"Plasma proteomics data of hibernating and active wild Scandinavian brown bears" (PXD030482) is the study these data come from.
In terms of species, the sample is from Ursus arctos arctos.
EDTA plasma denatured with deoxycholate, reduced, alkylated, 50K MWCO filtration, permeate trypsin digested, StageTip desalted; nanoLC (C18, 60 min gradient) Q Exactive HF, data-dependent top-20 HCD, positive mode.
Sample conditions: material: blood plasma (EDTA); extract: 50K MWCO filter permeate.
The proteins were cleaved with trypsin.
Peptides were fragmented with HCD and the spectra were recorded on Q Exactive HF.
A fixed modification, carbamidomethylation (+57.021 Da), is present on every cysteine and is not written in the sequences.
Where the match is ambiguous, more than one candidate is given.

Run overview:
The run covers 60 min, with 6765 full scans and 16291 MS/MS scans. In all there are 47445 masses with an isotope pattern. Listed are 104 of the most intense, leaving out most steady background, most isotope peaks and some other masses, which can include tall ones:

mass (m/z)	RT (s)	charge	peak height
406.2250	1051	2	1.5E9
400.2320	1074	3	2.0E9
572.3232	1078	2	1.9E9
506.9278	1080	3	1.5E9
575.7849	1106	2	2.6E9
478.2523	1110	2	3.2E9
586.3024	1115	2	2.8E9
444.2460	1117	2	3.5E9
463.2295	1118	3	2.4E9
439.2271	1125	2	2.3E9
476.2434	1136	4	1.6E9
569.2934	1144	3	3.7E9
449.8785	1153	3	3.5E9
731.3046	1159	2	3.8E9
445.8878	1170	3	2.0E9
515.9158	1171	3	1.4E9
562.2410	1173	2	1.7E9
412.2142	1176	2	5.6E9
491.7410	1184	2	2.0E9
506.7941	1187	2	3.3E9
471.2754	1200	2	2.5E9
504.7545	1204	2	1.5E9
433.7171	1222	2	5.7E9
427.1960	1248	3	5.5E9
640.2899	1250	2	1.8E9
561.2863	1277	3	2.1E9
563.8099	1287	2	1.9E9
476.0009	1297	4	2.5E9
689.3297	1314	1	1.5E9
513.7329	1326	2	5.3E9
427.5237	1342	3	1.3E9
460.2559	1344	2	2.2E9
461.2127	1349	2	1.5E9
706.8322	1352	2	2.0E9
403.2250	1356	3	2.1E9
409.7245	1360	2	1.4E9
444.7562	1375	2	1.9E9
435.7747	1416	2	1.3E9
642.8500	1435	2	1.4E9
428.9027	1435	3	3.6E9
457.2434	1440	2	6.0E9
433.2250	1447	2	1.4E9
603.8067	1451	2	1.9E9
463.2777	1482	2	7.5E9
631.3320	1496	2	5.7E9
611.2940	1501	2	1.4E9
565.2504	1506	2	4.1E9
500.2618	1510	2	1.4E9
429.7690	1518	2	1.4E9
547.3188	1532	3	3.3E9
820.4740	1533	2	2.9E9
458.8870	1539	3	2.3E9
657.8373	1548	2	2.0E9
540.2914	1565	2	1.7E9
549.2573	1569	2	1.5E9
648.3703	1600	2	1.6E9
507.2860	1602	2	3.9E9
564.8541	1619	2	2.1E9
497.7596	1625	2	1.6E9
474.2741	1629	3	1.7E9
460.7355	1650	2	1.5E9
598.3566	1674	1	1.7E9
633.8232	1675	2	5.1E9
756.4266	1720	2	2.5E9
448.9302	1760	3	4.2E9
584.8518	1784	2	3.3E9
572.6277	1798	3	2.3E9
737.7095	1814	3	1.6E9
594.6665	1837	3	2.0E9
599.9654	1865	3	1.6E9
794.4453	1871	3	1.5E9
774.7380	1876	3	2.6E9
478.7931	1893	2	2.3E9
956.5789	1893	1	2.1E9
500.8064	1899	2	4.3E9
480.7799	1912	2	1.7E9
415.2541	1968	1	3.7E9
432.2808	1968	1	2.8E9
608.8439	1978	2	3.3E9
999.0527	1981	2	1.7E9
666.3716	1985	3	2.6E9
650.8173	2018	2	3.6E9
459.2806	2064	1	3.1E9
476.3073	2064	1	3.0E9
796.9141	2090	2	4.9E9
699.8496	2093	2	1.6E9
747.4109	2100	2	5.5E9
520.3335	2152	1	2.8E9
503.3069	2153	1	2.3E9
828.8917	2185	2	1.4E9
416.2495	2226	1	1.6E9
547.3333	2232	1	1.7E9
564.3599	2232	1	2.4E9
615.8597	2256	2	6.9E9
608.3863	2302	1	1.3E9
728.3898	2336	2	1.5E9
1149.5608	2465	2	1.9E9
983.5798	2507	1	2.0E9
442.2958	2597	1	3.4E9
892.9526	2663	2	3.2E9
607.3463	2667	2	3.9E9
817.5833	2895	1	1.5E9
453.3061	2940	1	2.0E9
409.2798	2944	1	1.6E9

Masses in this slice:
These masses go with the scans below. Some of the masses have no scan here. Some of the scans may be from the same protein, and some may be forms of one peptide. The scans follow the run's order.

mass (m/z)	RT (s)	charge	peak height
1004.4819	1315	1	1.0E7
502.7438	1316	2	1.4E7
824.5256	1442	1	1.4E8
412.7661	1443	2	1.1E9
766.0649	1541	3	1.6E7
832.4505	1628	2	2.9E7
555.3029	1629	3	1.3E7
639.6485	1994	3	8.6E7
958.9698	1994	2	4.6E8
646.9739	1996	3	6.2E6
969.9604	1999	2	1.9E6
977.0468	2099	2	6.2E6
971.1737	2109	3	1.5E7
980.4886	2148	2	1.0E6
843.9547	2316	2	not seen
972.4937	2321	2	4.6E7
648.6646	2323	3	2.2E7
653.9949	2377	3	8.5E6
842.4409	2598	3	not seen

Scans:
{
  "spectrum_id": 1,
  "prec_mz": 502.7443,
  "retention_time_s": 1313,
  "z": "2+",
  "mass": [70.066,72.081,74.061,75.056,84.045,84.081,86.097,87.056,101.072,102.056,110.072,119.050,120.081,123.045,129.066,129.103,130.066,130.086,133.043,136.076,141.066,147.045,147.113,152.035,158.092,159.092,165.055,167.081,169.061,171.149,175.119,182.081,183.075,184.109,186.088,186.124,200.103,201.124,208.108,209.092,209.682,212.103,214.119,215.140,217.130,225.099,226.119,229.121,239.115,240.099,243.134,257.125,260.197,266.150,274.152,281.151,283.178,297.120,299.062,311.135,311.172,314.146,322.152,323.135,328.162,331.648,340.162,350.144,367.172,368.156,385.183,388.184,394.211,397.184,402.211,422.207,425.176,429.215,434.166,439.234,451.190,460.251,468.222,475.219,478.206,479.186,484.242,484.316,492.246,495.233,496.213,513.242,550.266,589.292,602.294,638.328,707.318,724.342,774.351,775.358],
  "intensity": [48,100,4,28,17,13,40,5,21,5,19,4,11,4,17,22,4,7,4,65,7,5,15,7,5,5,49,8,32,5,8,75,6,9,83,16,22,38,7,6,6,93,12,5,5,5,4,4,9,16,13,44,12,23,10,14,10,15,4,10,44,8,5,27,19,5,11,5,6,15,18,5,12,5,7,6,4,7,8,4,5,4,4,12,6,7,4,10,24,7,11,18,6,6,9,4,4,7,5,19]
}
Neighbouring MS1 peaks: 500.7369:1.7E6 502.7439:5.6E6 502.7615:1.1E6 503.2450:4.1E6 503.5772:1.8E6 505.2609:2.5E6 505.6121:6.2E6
Explained peaks: Imm-P at 70.066, Imm-V at 72.081, Imm-Q-NH3 at 84.045, Imm-N at 87.056, Imm-Q at 101.072, Imm-Y at 136.076, a2 at 158.092, b2-NH3 at 169.061, y1 at 182.081, b2 at 186.088, b3-H2O at 239.115, b3-NH3 at 240.099, b3 at 257.125, y2 at 281.151, int. PNV at 311.172, int. QAQ at 328.162, int. QPN at 340.162, b4-H2O at 367.172, b4-NH3 at 368.156, b4 at 385.183, int. QPNV at 439.234, int. QQPN at 468.222, y4-NH3 at 475.219, y4 at 492.246, b5-H2O at 495.233, b5-NH3 at 496.213, b5 at 513.242, b7-NH3 at 707.318, b7 at 724.342
Likeliest peptide: GQAQQPNVY (confidence 0.99)

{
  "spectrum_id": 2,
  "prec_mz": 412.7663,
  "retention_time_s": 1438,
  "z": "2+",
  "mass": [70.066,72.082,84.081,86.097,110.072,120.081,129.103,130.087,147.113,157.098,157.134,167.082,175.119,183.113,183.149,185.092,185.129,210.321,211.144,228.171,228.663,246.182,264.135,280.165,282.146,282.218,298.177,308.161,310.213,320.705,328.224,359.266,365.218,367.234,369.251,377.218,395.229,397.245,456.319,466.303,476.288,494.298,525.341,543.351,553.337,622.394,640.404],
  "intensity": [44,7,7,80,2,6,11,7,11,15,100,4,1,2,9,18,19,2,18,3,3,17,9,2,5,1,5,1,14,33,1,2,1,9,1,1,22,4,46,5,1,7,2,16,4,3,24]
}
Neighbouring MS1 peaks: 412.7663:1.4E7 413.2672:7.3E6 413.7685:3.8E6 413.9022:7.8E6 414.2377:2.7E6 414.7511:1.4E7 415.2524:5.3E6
Explained peaks: Imm-P at 70.066, Imm-V at 72.082, Imm-K-NH3 at 84.081, Imm-L/I at 86.097, y1-H2O at 129.103, y1-NH3 at 130.087, y1 at 147.113, int. PS-CO at 157.098, a2 at 157.134, int. PS-H2O at 167.082, int. LP-CO at 183.149, int. PS at 185.092, b2 at 185.129, int. LP at 211.144, y2-H2O at 228.171, y4(2+) at 228.663, y2 at 246.182, int. PSP-H2O at 264.135, int. LPS-H2O at 280.165, int. PSP at 282.146, int. LPS at 298.177, int. PIV at 310.213, y6(2+) at 320.705, y3 at 359.266, int. LPSP at 395.229, int. SPIV at 397.245, y4 at 456.319, int. PSPIV at 494.298, y5-H2O at 525.341, y5 at 543.351, y6-H2O at 622.394, y6 at 640.404
Likeliest peptide: ALPSPIVK (confidence 0.99)

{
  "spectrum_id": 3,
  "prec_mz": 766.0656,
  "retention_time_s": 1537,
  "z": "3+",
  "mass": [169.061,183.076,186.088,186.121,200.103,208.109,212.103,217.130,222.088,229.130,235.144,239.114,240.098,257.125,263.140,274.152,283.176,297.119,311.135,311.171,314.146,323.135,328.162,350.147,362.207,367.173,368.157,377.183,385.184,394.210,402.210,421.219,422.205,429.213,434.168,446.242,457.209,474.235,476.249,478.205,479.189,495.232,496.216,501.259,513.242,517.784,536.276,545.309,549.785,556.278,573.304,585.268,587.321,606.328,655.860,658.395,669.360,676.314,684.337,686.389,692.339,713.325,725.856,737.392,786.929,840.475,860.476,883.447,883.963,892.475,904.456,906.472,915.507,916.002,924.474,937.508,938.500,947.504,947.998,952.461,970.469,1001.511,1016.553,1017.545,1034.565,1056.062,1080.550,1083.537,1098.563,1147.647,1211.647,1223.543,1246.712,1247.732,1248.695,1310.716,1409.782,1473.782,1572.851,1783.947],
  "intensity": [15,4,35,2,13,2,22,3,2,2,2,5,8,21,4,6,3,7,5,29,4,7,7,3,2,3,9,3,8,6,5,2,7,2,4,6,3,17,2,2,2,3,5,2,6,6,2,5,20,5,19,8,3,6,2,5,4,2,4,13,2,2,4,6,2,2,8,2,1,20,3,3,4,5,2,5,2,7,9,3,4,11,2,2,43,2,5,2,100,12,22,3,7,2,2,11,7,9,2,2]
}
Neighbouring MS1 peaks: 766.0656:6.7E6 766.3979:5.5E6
Relative to scan 1, the neutral mass is about 1291.70 Da heavier. The peaks in common include that scan's b2, b3, b4 and b5. Moved by the same mass: scan 1's y1 to 1473.782 (y12 here), y2 to 1572.851 (y13 here), y4 to 1783.947 (y15 here).
Explained peaks: b2-NH3 at 169.061, b2 at 186.088, int. QA at 200.103, int. PN at 212.103, a3 at 229.130, int. VY-CO at 235.144, b3-H2O at 239.114, b3-NH3 at 240.098, b3 at 257.125, int. VY at 263.140, int. PNV at 311.171, int. QAQ at 328.162, int. VYV at 362.207, b4-H2O at 367.173, b4-NH3 at 368.157, int. NVY at 377.183, b4 at 385.184, int. PNVY at 474.235, int. NVYV at 476.249, b5-H2O at 495.232, b5-NH3 at 496.216, y8(2+) at 501.259, b5 at 513.242, y9-CH4SO(2+) at 517.784, y4 at 536.276, y9(2+) at 549.785, int. PNVYV at 573.304, y10(2+) at 606.328, y11(2+) at 655.860, int. PNVYVL at 686.389, int. PPPRDE at 692.339, y12(2+) at 737.392, y13(2+) at 786.929, y15-CH4SO(2+) at 860.476, y15-NH3(2+) at 883.963, y15(2+) at 892.475, y7 at 904.456, y8-CH4SO at 937.508, y16-H2O(2+) at 947.504, y16-NH3(2+) at 947.998, y8 at 1001.511, y9-CH4SO at 1034.565, y18(2+) at 1056.062, y9-H2O at 1080.550, y9 at 1098.563, y10-CH4SO at 1147.647, y10 at 1211.647, y11-CH4SO at 1246.712, y11 at 1310.716, y12-CH4SO at 1409.782, y12 at 1473.782, y13 at 1572.851, y15 at 1783.947
Likeliest peptide: GQAQQPNVYVLPPPRDEM(+15.99)IK (confidence 0.99)

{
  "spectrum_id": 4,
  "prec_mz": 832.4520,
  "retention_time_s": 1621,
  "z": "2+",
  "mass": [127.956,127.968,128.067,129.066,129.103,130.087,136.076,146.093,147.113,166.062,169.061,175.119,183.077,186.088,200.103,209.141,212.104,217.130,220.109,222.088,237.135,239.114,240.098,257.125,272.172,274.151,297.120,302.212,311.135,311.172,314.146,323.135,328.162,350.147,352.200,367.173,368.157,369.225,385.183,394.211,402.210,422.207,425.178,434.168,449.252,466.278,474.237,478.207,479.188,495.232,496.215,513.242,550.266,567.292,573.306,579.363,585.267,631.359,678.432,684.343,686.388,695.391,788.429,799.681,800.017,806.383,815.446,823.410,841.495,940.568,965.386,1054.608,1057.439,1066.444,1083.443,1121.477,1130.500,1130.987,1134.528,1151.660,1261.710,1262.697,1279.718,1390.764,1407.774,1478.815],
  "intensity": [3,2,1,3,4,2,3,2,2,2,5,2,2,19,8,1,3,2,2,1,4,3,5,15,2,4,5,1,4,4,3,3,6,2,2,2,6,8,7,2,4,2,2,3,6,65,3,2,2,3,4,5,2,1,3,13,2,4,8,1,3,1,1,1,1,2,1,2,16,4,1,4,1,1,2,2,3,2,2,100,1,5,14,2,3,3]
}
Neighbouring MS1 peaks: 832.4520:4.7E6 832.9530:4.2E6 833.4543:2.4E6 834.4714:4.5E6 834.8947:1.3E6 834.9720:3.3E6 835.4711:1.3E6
Against scan 1, this peptide measures about 659.42 Da heavier. The peaks in common include that scan's b2, b3, b4 and b5. Shifted by that mass: scan 1's y1 to 841.495 (y7 here), y2 to 940.568 (y8 here), y4 to 1151.660 (y10 here).
Explained peaks: Imm-Y at 136.076, b2-NH3 at 169.061, y1 at 175.119, b2 at 186.088, int. QA at 200.103, int. PN at 212.104, b3-H2O at 239.114, b3-NH3 at 240.098, b3 at 257.125, y2 at 272.172, int. PNV at 311.172, int. QAQ at 328.162, y3-NH3 at 352.200, b4-H2O at 367.173, b4-NH3 at 368.157, y3 at 369.225, b4 at 385.183, y4-NH3 at 449.252, y4 at 466.278, int. PNVY at 474.237, b5-H2O at 495.232, b5-NH3 at 496.215, b5 at 513.242, int. PNVYV at 573.306, y5 at 579.363, y6 at 678.432, int. PNVYVL at 686.388, b8-NH3 at 806.383, b8 at 823.410, y7 at 841.495, y8 at 940.568, y9 at 1054.608, y10 at 1151.660, y11-NH3 at 1262.697, y11 at 1279.718, y12 at 1407.774, y13 at 1478.815
Likeliest peptide: GQAQQPNVYVLPPPR (confidence 0.99)

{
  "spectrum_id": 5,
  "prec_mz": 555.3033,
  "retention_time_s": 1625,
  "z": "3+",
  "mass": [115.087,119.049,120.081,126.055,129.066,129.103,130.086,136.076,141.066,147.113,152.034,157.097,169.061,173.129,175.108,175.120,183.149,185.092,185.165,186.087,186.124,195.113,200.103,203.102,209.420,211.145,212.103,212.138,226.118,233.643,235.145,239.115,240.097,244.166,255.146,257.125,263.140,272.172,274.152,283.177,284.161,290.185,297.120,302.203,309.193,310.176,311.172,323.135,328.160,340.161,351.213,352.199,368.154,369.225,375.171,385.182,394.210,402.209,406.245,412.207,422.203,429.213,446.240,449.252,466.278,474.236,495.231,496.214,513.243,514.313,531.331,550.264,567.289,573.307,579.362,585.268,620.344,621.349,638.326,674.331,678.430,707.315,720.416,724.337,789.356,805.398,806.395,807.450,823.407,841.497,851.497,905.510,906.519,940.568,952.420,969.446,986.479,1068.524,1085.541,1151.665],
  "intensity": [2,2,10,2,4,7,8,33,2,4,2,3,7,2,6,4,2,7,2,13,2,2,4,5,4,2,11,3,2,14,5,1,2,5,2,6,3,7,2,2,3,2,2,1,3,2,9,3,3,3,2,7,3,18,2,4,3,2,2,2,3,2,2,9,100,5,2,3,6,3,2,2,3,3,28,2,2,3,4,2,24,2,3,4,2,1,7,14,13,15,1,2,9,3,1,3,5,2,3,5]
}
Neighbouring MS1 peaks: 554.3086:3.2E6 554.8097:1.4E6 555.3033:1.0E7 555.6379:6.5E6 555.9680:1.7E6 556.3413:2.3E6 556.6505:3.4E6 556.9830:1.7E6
The same neutral mass as scan 4, at another charge and at about the same time. Shared peaks include that scan's y2, y3, y4, y5, y6, y7, y8 and y10.
Explained peaks: Imm-Y at 136.076, b2-NH3 at 169.061, y1 at 175.120, int. LP-CO at 183.149, b2 at 186.087, int. PP at 195.113, int. QA at 200.103, int. LP at 211.145, int. PN at 212.103, int. QP at 226.118, y4(2+) at 233.643, int. VY-CO at 235.145, b3-H2O at 239.115, b3-NH3 at 240.097, y2-NH3 at 255.146, b3 at 257.125, int. VY at 263.140, y2 at 272.172, y5(2+) at 290.185, int. PNV at 311.172, int. QAQ at 328.160, int. QPN at 340.161, y3-H2O at 351.213, y3-NH3 at 352.199, b4-NH3 at 368.154, y3 at 369.225, b4 at 385.182, y4-NH3 at 449.252, y4 at 466.278, int. PNVY at 474.236, b5-H2O at 495.231, b5-NH3 at 496.214, b5 at 513.243, int. PNVYV at 573.307, y5 at 579.362, y6 at 678.430, b7-NH3 at 707.315, b7 at 724.337, b8-H2O at 805.398, b8 at 823.407, y7 at 841.497, y8 at 940.568, b9-NH3 at 969.446, b9 at 986.479, b10-NH3 at 1068.524, b10 at 1085.541, y10 at 1151.665
Likeliest peptide: GQAQQPNVYVLPPPR (confidence 0.99)

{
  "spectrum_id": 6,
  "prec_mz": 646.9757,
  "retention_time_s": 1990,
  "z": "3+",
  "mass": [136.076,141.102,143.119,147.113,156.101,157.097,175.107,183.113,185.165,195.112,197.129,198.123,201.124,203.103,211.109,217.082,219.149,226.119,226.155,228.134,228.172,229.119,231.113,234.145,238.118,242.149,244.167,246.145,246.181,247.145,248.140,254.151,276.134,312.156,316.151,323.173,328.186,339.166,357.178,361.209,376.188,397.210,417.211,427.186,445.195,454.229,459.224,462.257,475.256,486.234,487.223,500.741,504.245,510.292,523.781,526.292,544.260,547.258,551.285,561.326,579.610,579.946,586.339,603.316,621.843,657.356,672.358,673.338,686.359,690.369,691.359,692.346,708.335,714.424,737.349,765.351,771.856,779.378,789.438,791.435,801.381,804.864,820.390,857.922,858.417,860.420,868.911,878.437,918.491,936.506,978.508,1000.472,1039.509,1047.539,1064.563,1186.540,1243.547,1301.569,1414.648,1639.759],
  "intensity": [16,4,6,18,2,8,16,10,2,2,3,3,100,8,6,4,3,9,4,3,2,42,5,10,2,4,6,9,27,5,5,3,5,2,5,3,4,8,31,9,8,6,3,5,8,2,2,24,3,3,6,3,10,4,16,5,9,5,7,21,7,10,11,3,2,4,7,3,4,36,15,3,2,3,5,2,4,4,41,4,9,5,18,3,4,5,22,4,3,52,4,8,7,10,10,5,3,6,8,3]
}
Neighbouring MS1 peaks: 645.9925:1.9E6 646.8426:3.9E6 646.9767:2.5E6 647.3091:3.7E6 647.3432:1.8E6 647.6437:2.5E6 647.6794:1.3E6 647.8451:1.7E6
Explained peaks: nothing assigned
Likeliest peptide: no confident match

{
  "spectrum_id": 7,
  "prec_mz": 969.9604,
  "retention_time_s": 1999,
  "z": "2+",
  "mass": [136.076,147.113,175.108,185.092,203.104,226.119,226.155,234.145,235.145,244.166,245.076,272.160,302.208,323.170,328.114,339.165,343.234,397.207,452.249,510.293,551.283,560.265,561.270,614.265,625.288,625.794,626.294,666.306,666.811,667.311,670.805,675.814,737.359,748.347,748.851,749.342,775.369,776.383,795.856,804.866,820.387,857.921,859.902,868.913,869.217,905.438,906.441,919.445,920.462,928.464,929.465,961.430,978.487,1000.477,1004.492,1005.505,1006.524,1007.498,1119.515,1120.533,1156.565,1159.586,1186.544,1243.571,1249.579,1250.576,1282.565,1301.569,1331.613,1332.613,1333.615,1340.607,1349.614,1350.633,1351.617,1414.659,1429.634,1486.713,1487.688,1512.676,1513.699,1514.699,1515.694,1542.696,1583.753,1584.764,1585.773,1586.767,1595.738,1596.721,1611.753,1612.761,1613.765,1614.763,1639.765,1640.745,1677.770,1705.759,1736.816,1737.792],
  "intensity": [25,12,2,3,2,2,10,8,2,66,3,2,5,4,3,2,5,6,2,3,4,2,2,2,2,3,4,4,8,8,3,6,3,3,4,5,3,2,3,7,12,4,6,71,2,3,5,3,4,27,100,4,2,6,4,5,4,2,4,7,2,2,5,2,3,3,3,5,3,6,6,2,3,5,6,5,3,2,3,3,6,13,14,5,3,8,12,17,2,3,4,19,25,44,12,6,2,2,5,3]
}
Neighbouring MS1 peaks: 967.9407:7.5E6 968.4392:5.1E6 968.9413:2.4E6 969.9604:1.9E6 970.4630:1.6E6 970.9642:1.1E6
Explained peaks: Imm-Y at 136.076, y1 at 147.113, a2 at 175.108, b2-H2O at 185.092, b2 at 203.104, y2 at 234.145, a3 at 272.160, int. PPQ at 323.170, b4 at 397.207, y4 at 510.293, int. PPQLD at 551.283, y14(2+) at 820.387, y15-H2O(2+) at 859.902, y15(2+) at 868.913, y16(2+) at 919.445, b9 at 961.430, y8 at 978.487, b11 at 1119.515, y10 at 1186.544, b12 at 1282.565, y11 at 1301.569, y12 at 1414.659, b13 at 1429.634, b14 at 1542.696, y14 at 1639.765, a15 at 1677.770, b15 at 1705.759, y15 at 1736.816
Likeliest peptide: TTPPQLDADGTYFLYSK plus a sodium ion in place of a proton (+21.982 Da), site not determined (confidence 0.90)

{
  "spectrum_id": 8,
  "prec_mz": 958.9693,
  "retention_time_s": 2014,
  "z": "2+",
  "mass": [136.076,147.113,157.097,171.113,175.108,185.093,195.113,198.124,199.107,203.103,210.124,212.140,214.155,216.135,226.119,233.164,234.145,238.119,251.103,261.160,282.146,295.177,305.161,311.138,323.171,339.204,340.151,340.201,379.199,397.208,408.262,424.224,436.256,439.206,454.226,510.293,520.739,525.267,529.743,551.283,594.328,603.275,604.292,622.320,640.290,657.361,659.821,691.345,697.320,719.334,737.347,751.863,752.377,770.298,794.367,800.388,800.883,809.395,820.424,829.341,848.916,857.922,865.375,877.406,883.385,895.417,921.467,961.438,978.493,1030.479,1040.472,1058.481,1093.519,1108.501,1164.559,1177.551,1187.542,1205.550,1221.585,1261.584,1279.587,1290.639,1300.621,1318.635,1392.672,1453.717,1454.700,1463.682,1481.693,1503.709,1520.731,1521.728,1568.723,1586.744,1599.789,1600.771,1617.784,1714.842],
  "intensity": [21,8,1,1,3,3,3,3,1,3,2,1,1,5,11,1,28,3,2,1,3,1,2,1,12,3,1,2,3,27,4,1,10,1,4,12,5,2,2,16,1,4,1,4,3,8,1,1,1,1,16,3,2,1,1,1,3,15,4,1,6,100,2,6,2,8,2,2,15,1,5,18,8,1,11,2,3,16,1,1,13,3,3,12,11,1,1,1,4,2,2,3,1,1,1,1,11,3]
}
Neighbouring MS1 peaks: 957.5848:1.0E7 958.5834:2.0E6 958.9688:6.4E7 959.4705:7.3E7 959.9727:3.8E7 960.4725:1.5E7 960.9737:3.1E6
Against scan 7, the neutral mass is about 21.98 Da lighter. The peaks in common include that scan's b2, b4, y1, y2, y4 and y8. Shifted by that mass: scan 7's b14 to 1520.731, y10 to 1164.559, y11 to 1279.587, y12 to 1392.672, y14 to 1617.784.
Explained peaks: Imm-Y at 136.076, y1 at 147.113, int. TP-CO at 171.113, a2 at 175.108, b2-H2O at 185.093, int. PP at 195.113, int. PQ-CO at 198.124, int. TP at 199.107, b2 at 203.103, y2-H2O at 216.135, int. PQ at 226.119, int. FL-CO at 233.164, y2 at 234.145, int. YS at 251.103, int. FL at 261.160, b3-H2O at 282.146, int. YF at 311.138, int. PPQ at 323.171, int. PQL at 339.204, b4-H2O at 379.199, b4 at 397.208, int. YFL at 424.224, int. PPQL at 436.256, y4 at 510.293, b5 at 525.267, int. PPQLD at 551.283, int. PPQLDA at 622.320, y11(2+) at 640.290, y5 at 657.361, y13-H2O(2+) at 751.863, y14-H2O(2+) at 800.388, y14-NH3(2+) at 800.883, y14(2+) at 809.395, y6 at 820.424, y15-H2O(2+) at 848.916, y15(2+) at 857.922, y7 at 921.467, y8 at 978.493, y9 at 1093.519, y10 at 1164.559, y11-H2O at 1261.584, y11 at 1279.587, y12 at 1392.672, b14-NH3 at 1503.709, b14 at 1520.731, b14 M+1 at 1521.728, y14 at 1617.784, y15 at 1714.842
Likeliest peptide: TTPPQLDADGTYFLYSK (confidence 0.99)

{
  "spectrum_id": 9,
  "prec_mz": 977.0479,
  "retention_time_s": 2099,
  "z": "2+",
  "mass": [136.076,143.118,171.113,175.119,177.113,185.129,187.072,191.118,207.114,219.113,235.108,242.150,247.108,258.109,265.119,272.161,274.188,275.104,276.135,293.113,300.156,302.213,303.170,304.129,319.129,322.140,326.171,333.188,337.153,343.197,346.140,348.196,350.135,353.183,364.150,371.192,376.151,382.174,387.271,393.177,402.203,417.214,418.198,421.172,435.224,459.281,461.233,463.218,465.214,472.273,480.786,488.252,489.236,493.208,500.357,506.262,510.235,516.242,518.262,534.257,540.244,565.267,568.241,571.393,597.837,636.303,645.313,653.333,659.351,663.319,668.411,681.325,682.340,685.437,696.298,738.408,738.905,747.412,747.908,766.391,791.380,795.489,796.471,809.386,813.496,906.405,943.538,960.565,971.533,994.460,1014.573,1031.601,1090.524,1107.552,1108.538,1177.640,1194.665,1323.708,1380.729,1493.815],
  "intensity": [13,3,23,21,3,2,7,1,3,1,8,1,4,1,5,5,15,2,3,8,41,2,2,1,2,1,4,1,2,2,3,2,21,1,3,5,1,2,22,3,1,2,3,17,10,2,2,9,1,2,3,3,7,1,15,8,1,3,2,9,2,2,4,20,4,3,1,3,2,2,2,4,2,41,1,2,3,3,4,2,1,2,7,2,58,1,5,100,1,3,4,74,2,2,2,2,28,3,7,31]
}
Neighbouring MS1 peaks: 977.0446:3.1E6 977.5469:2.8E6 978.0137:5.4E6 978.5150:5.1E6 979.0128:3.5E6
Explained peaks: nothing assigned
Likeliest peptide: no reliable match

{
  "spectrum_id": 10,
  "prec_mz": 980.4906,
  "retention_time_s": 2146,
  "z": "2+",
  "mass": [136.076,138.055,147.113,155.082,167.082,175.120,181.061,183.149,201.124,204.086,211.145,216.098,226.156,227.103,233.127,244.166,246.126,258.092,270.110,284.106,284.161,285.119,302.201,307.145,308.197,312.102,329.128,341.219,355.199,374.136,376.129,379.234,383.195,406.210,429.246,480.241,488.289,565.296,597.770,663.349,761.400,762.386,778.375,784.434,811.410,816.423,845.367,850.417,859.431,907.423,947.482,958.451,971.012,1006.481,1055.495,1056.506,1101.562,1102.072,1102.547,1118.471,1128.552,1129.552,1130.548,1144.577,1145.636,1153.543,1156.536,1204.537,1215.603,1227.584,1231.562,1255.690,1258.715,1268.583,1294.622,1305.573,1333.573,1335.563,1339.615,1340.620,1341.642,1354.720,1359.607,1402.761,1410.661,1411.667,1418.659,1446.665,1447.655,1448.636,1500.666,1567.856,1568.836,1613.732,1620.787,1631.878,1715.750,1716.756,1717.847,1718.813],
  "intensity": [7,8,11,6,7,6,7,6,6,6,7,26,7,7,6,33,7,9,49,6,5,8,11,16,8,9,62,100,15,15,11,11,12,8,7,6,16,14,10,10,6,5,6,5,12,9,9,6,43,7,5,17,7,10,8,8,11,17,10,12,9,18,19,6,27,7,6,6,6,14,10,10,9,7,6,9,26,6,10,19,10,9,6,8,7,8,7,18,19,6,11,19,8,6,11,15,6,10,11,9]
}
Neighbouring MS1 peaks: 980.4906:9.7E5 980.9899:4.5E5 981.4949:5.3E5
Explained peaks: y1 at 147.113, y2-H2O at 226.156, y2 at 244.166, b2 at 258.092, int. PSV at 284.161, b3 at 329.128, y3 at 341.219, int. PEM(+15.99) at 374.136, y4 at 488.289, y15-CH4SO(2+) at 784.434, y15(2+) at 816.423, y11 at 1145.636, y12 at 1258.715, b13 at 1359.607, y15-CH4SO at 1567.856
Likeliest peptide: CPAPEM(+15.99)LGGPSVFIFPPK (confidence 0.99)

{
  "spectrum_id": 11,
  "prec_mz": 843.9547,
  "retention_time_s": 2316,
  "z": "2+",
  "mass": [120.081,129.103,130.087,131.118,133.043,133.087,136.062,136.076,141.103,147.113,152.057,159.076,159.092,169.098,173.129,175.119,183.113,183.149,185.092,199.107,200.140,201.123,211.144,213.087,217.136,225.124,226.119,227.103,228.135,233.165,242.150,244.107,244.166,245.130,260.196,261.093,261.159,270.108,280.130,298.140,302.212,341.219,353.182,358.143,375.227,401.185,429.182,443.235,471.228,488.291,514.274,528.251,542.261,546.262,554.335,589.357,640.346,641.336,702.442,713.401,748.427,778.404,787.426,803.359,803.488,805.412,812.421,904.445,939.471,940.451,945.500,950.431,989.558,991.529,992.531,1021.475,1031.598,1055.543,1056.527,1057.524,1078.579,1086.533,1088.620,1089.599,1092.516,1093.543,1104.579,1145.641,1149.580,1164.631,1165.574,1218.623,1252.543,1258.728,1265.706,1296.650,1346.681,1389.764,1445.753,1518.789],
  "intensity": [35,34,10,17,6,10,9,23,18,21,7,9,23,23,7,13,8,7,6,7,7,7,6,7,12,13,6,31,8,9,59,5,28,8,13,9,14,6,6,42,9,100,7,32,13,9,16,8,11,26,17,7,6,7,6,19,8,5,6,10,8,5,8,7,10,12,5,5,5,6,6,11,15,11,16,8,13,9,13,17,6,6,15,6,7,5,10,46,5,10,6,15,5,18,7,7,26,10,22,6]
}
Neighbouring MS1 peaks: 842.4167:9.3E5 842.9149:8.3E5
Against scan 10, the neutral mass is about 273.07 Da lighter. Recurring here: scan 10's y1, y2, y3, y4, y11 and y12. Shifted by that mass: that scan's b13 to 1086.533 (b11 here).
Explained peaks: Imm-F at 120.081, y1-H2O at 129.103, y1-NH3 at 130.087, a2 at 141.103, y1 at 147.113, b2 at 169.098, int. LGG at 228.135, y2 at 244.166, b3-H2O at 280.130, b3 at 298.140, y3 at 341.219, int. PEM at 358.143, a4 at 401.185, b4 at 429.182, int. PEML at 471.228, y4 at 488.291, a5 at 514.274, int. PEMLG at 528.251, b5 at 542.261, b10 at 939.471, y9 at 1031.598, b11 at 1086.533, y10 at 1088.620, y11 at 1145.641, y12 at 1258.728, b13 at 1346.681, y13 at 1389.764, y14 at 1518.789
Likeliest peptide: APEMLGGPSVFIFPPK (confidence 0.99)

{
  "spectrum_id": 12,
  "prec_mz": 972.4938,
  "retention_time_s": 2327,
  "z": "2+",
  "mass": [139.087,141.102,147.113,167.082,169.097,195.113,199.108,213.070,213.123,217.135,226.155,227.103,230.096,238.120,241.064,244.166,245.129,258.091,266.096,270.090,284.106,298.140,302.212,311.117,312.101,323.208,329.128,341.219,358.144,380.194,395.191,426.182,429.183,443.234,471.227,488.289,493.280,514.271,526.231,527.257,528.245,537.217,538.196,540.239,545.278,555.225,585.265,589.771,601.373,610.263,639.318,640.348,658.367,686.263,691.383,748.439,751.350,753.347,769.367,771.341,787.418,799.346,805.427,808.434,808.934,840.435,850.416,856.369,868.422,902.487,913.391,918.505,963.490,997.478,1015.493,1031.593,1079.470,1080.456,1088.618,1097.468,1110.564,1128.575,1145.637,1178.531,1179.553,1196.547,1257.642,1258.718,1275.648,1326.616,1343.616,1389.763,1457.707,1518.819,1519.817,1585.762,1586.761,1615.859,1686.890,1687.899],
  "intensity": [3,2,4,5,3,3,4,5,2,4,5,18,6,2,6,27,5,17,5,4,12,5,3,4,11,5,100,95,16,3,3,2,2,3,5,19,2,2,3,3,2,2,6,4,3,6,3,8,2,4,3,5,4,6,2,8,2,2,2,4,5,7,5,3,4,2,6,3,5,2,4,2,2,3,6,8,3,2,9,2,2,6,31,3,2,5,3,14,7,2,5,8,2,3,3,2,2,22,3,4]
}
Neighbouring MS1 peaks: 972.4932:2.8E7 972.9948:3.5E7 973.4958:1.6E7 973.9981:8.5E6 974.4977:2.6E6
Compared with scan 10, this peptide measures about 15.99 Da lighter. Recurring here: scan 10's b2, b3, y1, y2, y3, y4, y11 and y12. Moved by the same mass, divided by the ion's charge: that scan's b13 to 1343.616, y15(2+) to 808.434.
Explained peaks: int. PA-CO at 141.102, y1 at 147.113, int. PA at 169.097, int. PP at 195.113, int. PE-CO at 199.108, int. FP-CO at 217.135, y2-H2O at 226.155, int. PE at 227.103, a2 at 230.096, y2 at 244.166, int. FP at 245.129, b2 at 258.091, int. APE at 298.140, b3-H2O at 311.117, y3-H2O at 323.208, b3 at 329.128, y3 at 341.219, int. PEM at 358.144, int. PAPE at 395.191, b4 at 426.182, int. APEM at 429.183, int. PEML at 471.227, y4 at 488.289, int. PAPEM at 526.231, b5-H2O at 537.217, b5 at 555.225, y5 at 601.373, int. PAPEML at 639.318, b6 at 686.263, int. PSVFIF at 691.383, y6 at 748.439, b7 at 799.346, y15(2+) at 808.434, y15(2+) M+1 at 808.934, b8 at 856.369, b9 at 913.391, precursor-H2O(2+) at 963.490, y9 at 1031.593, b11-H2O at 1079.470, y10 at 1088.618, b11 at 1097.468, y11 at 1145.637, b12-H2O at 1178.531, b12 at 1196.547, y12 at 1258.718, b13 at 1343.616, y13 at 1389.763, y14 at 1518.819, y14 M+1 at 1519.817, b15-H2O at 1585.762, b15-H2O M+1 at 1586.761, y15 at 1615.859, y16 at 1686.890, y16 M+1 at 1687.899
Likeliest peptide: CPAPEMLGGPSVFIFPPK (confidence 0.99)

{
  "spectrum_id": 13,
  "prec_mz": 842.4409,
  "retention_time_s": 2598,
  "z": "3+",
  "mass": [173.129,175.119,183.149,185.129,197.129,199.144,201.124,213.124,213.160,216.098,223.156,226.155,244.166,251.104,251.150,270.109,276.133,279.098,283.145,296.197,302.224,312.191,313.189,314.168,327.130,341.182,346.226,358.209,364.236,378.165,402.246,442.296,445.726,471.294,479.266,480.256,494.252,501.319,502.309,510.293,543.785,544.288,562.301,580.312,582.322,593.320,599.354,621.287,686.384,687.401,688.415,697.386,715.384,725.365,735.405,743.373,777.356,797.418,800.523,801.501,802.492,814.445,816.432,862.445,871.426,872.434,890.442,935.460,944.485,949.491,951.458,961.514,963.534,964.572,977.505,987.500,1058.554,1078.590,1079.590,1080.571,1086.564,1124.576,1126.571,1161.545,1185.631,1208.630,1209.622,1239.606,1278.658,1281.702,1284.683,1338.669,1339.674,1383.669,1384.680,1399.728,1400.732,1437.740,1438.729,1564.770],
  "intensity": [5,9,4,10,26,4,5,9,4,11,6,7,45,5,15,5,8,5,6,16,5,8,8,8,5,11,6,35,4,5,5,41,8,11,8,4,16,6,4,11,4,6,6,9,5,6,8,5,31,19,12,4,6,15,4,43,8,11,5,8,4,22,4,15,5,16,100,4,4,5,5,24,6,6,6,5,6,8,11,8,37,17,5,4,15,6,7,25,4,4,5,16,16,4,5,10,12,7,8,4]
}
Explained peaks: int. PV at 197.129, int. VV at 199.144, int. QS at 216.098, a2 at 223.156, y2-H2O at 226.155, y2 at 244.166, int. DY-CO at 251.104, b2 at 251.150, int. FQ at 276.133, int. DY at 279.098, int. PVV at 296.197, y3-NH3 at 341.182, b3-H2O at 346.226, y3 at 358.209, b3 at 364.236, int. VDY at 378.165, b7(2+) at 445.726, y4 at 471.294, b4 at 479.266, b8(2+) at 494.252, int. PVVVD at 510.293, b9(2+) at 543.785, b9(2+) M+1 at 544.288, b5-H2O at 562.301, b5 at 580.312, y5-NH3 at 582.322, b10(2+) at 593.320, y5 at 599.354, y6 at 686.384, a6 at 715.384, b6-H2O at 725.365, b6 at 743.373, y7-NH3 at 797.418, y7 at 814.445, a7 at 862.445, b7-H2O at 872.434, b7 at 890.442, y8-NH3 at 944.485, y8 at 961.514, b8 at 987.500, b9 at 1086.564, y9 at 1124.576, b10 at 1185.631, y10 at 1239.606, y11 at 1338.669, y11 M+1 at 1339.674, b12 at 1399.728, b12 M+1 at 1400.732, y12 at 1437.740
Likeliest peptide: HLLDTYFPVVVDYFQSQINPK picked at isotope +2 (confidence 0.99)

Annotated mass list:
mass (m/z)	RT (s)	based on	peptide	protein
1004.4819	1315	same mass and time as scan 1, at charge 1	GQAQQPNVY	Ig-like domain-containing protein (A0A452RR23)
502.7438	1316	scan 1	GQAQQPNVY	Ig-like domain-containing protein (A0A452RR23)
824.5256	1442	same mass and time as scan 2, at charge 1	ALPSPIVK	a variant or close relative of Ig-like domain-containing protein (A0A452RR23)
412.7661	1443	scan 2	ALPSPIVK	a variant or close relative of Ig-like domain-containing protein (A0A452RR23)
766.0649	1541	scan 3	GQAQQPNVYVLPPPRDEM(+15.99)IK	Ig-like domain-containing protein (A0A452RR23)
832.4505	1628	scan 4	GQAQQPNVYVLPPPR	Ig-like domain-containing protein (A0A452RR23)
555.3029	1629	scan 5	GQAQQPNVYVLPPPR	Ig-like domain-containing protein (A0A452RR23)
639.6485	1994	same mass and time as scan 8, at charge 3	TTPPQLDADGTYFLYSK	Ig-like domain-containing protein (A0A452RR23)
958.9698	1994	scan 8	TTPPQLDADGTYFLYSK	Ig-like domain-containing protein (A0A452RR23)
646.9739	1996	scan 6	no label	-
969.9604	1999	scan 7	TTPPQLDADGTYFLYSK + a sodium ion in place of a proton (+21.982 Da) (site open)	Ig-like domain-containing protein (A0A452RR23)
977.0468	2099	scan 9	no label	-
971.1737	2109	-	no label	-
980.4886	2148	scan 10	CPAPEM(+15.99)LGGPSVFIFPPK	Ig-like domain-containing protein (A0A452RR23)
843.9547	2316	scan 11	APEMLGGPSVFIFPPK	Ig-like domain-containing protein (A0A452RR23)
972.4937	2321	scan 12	CPAPEMLGGPSVFIFPPK	Ig-like domain-containing protein (A0A452RR23)
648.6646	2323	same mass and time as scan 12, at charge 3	CPAPEMLGGPSVFIFPPK	Ig-like domain-containing protein (A0A452RR23)
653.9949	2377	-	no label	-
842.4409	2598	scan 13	HLLDTYFPVVVDYFQSQINPK picked at isotope +2	SFTPB

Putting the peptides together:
- Scans 1, 2, 3, 4, 5, 7, 8, 10, 11 and 12: 7 peptides of Ig-like domain-containing protein (A0A452RR23, Ursus americanus) or of its close relatives.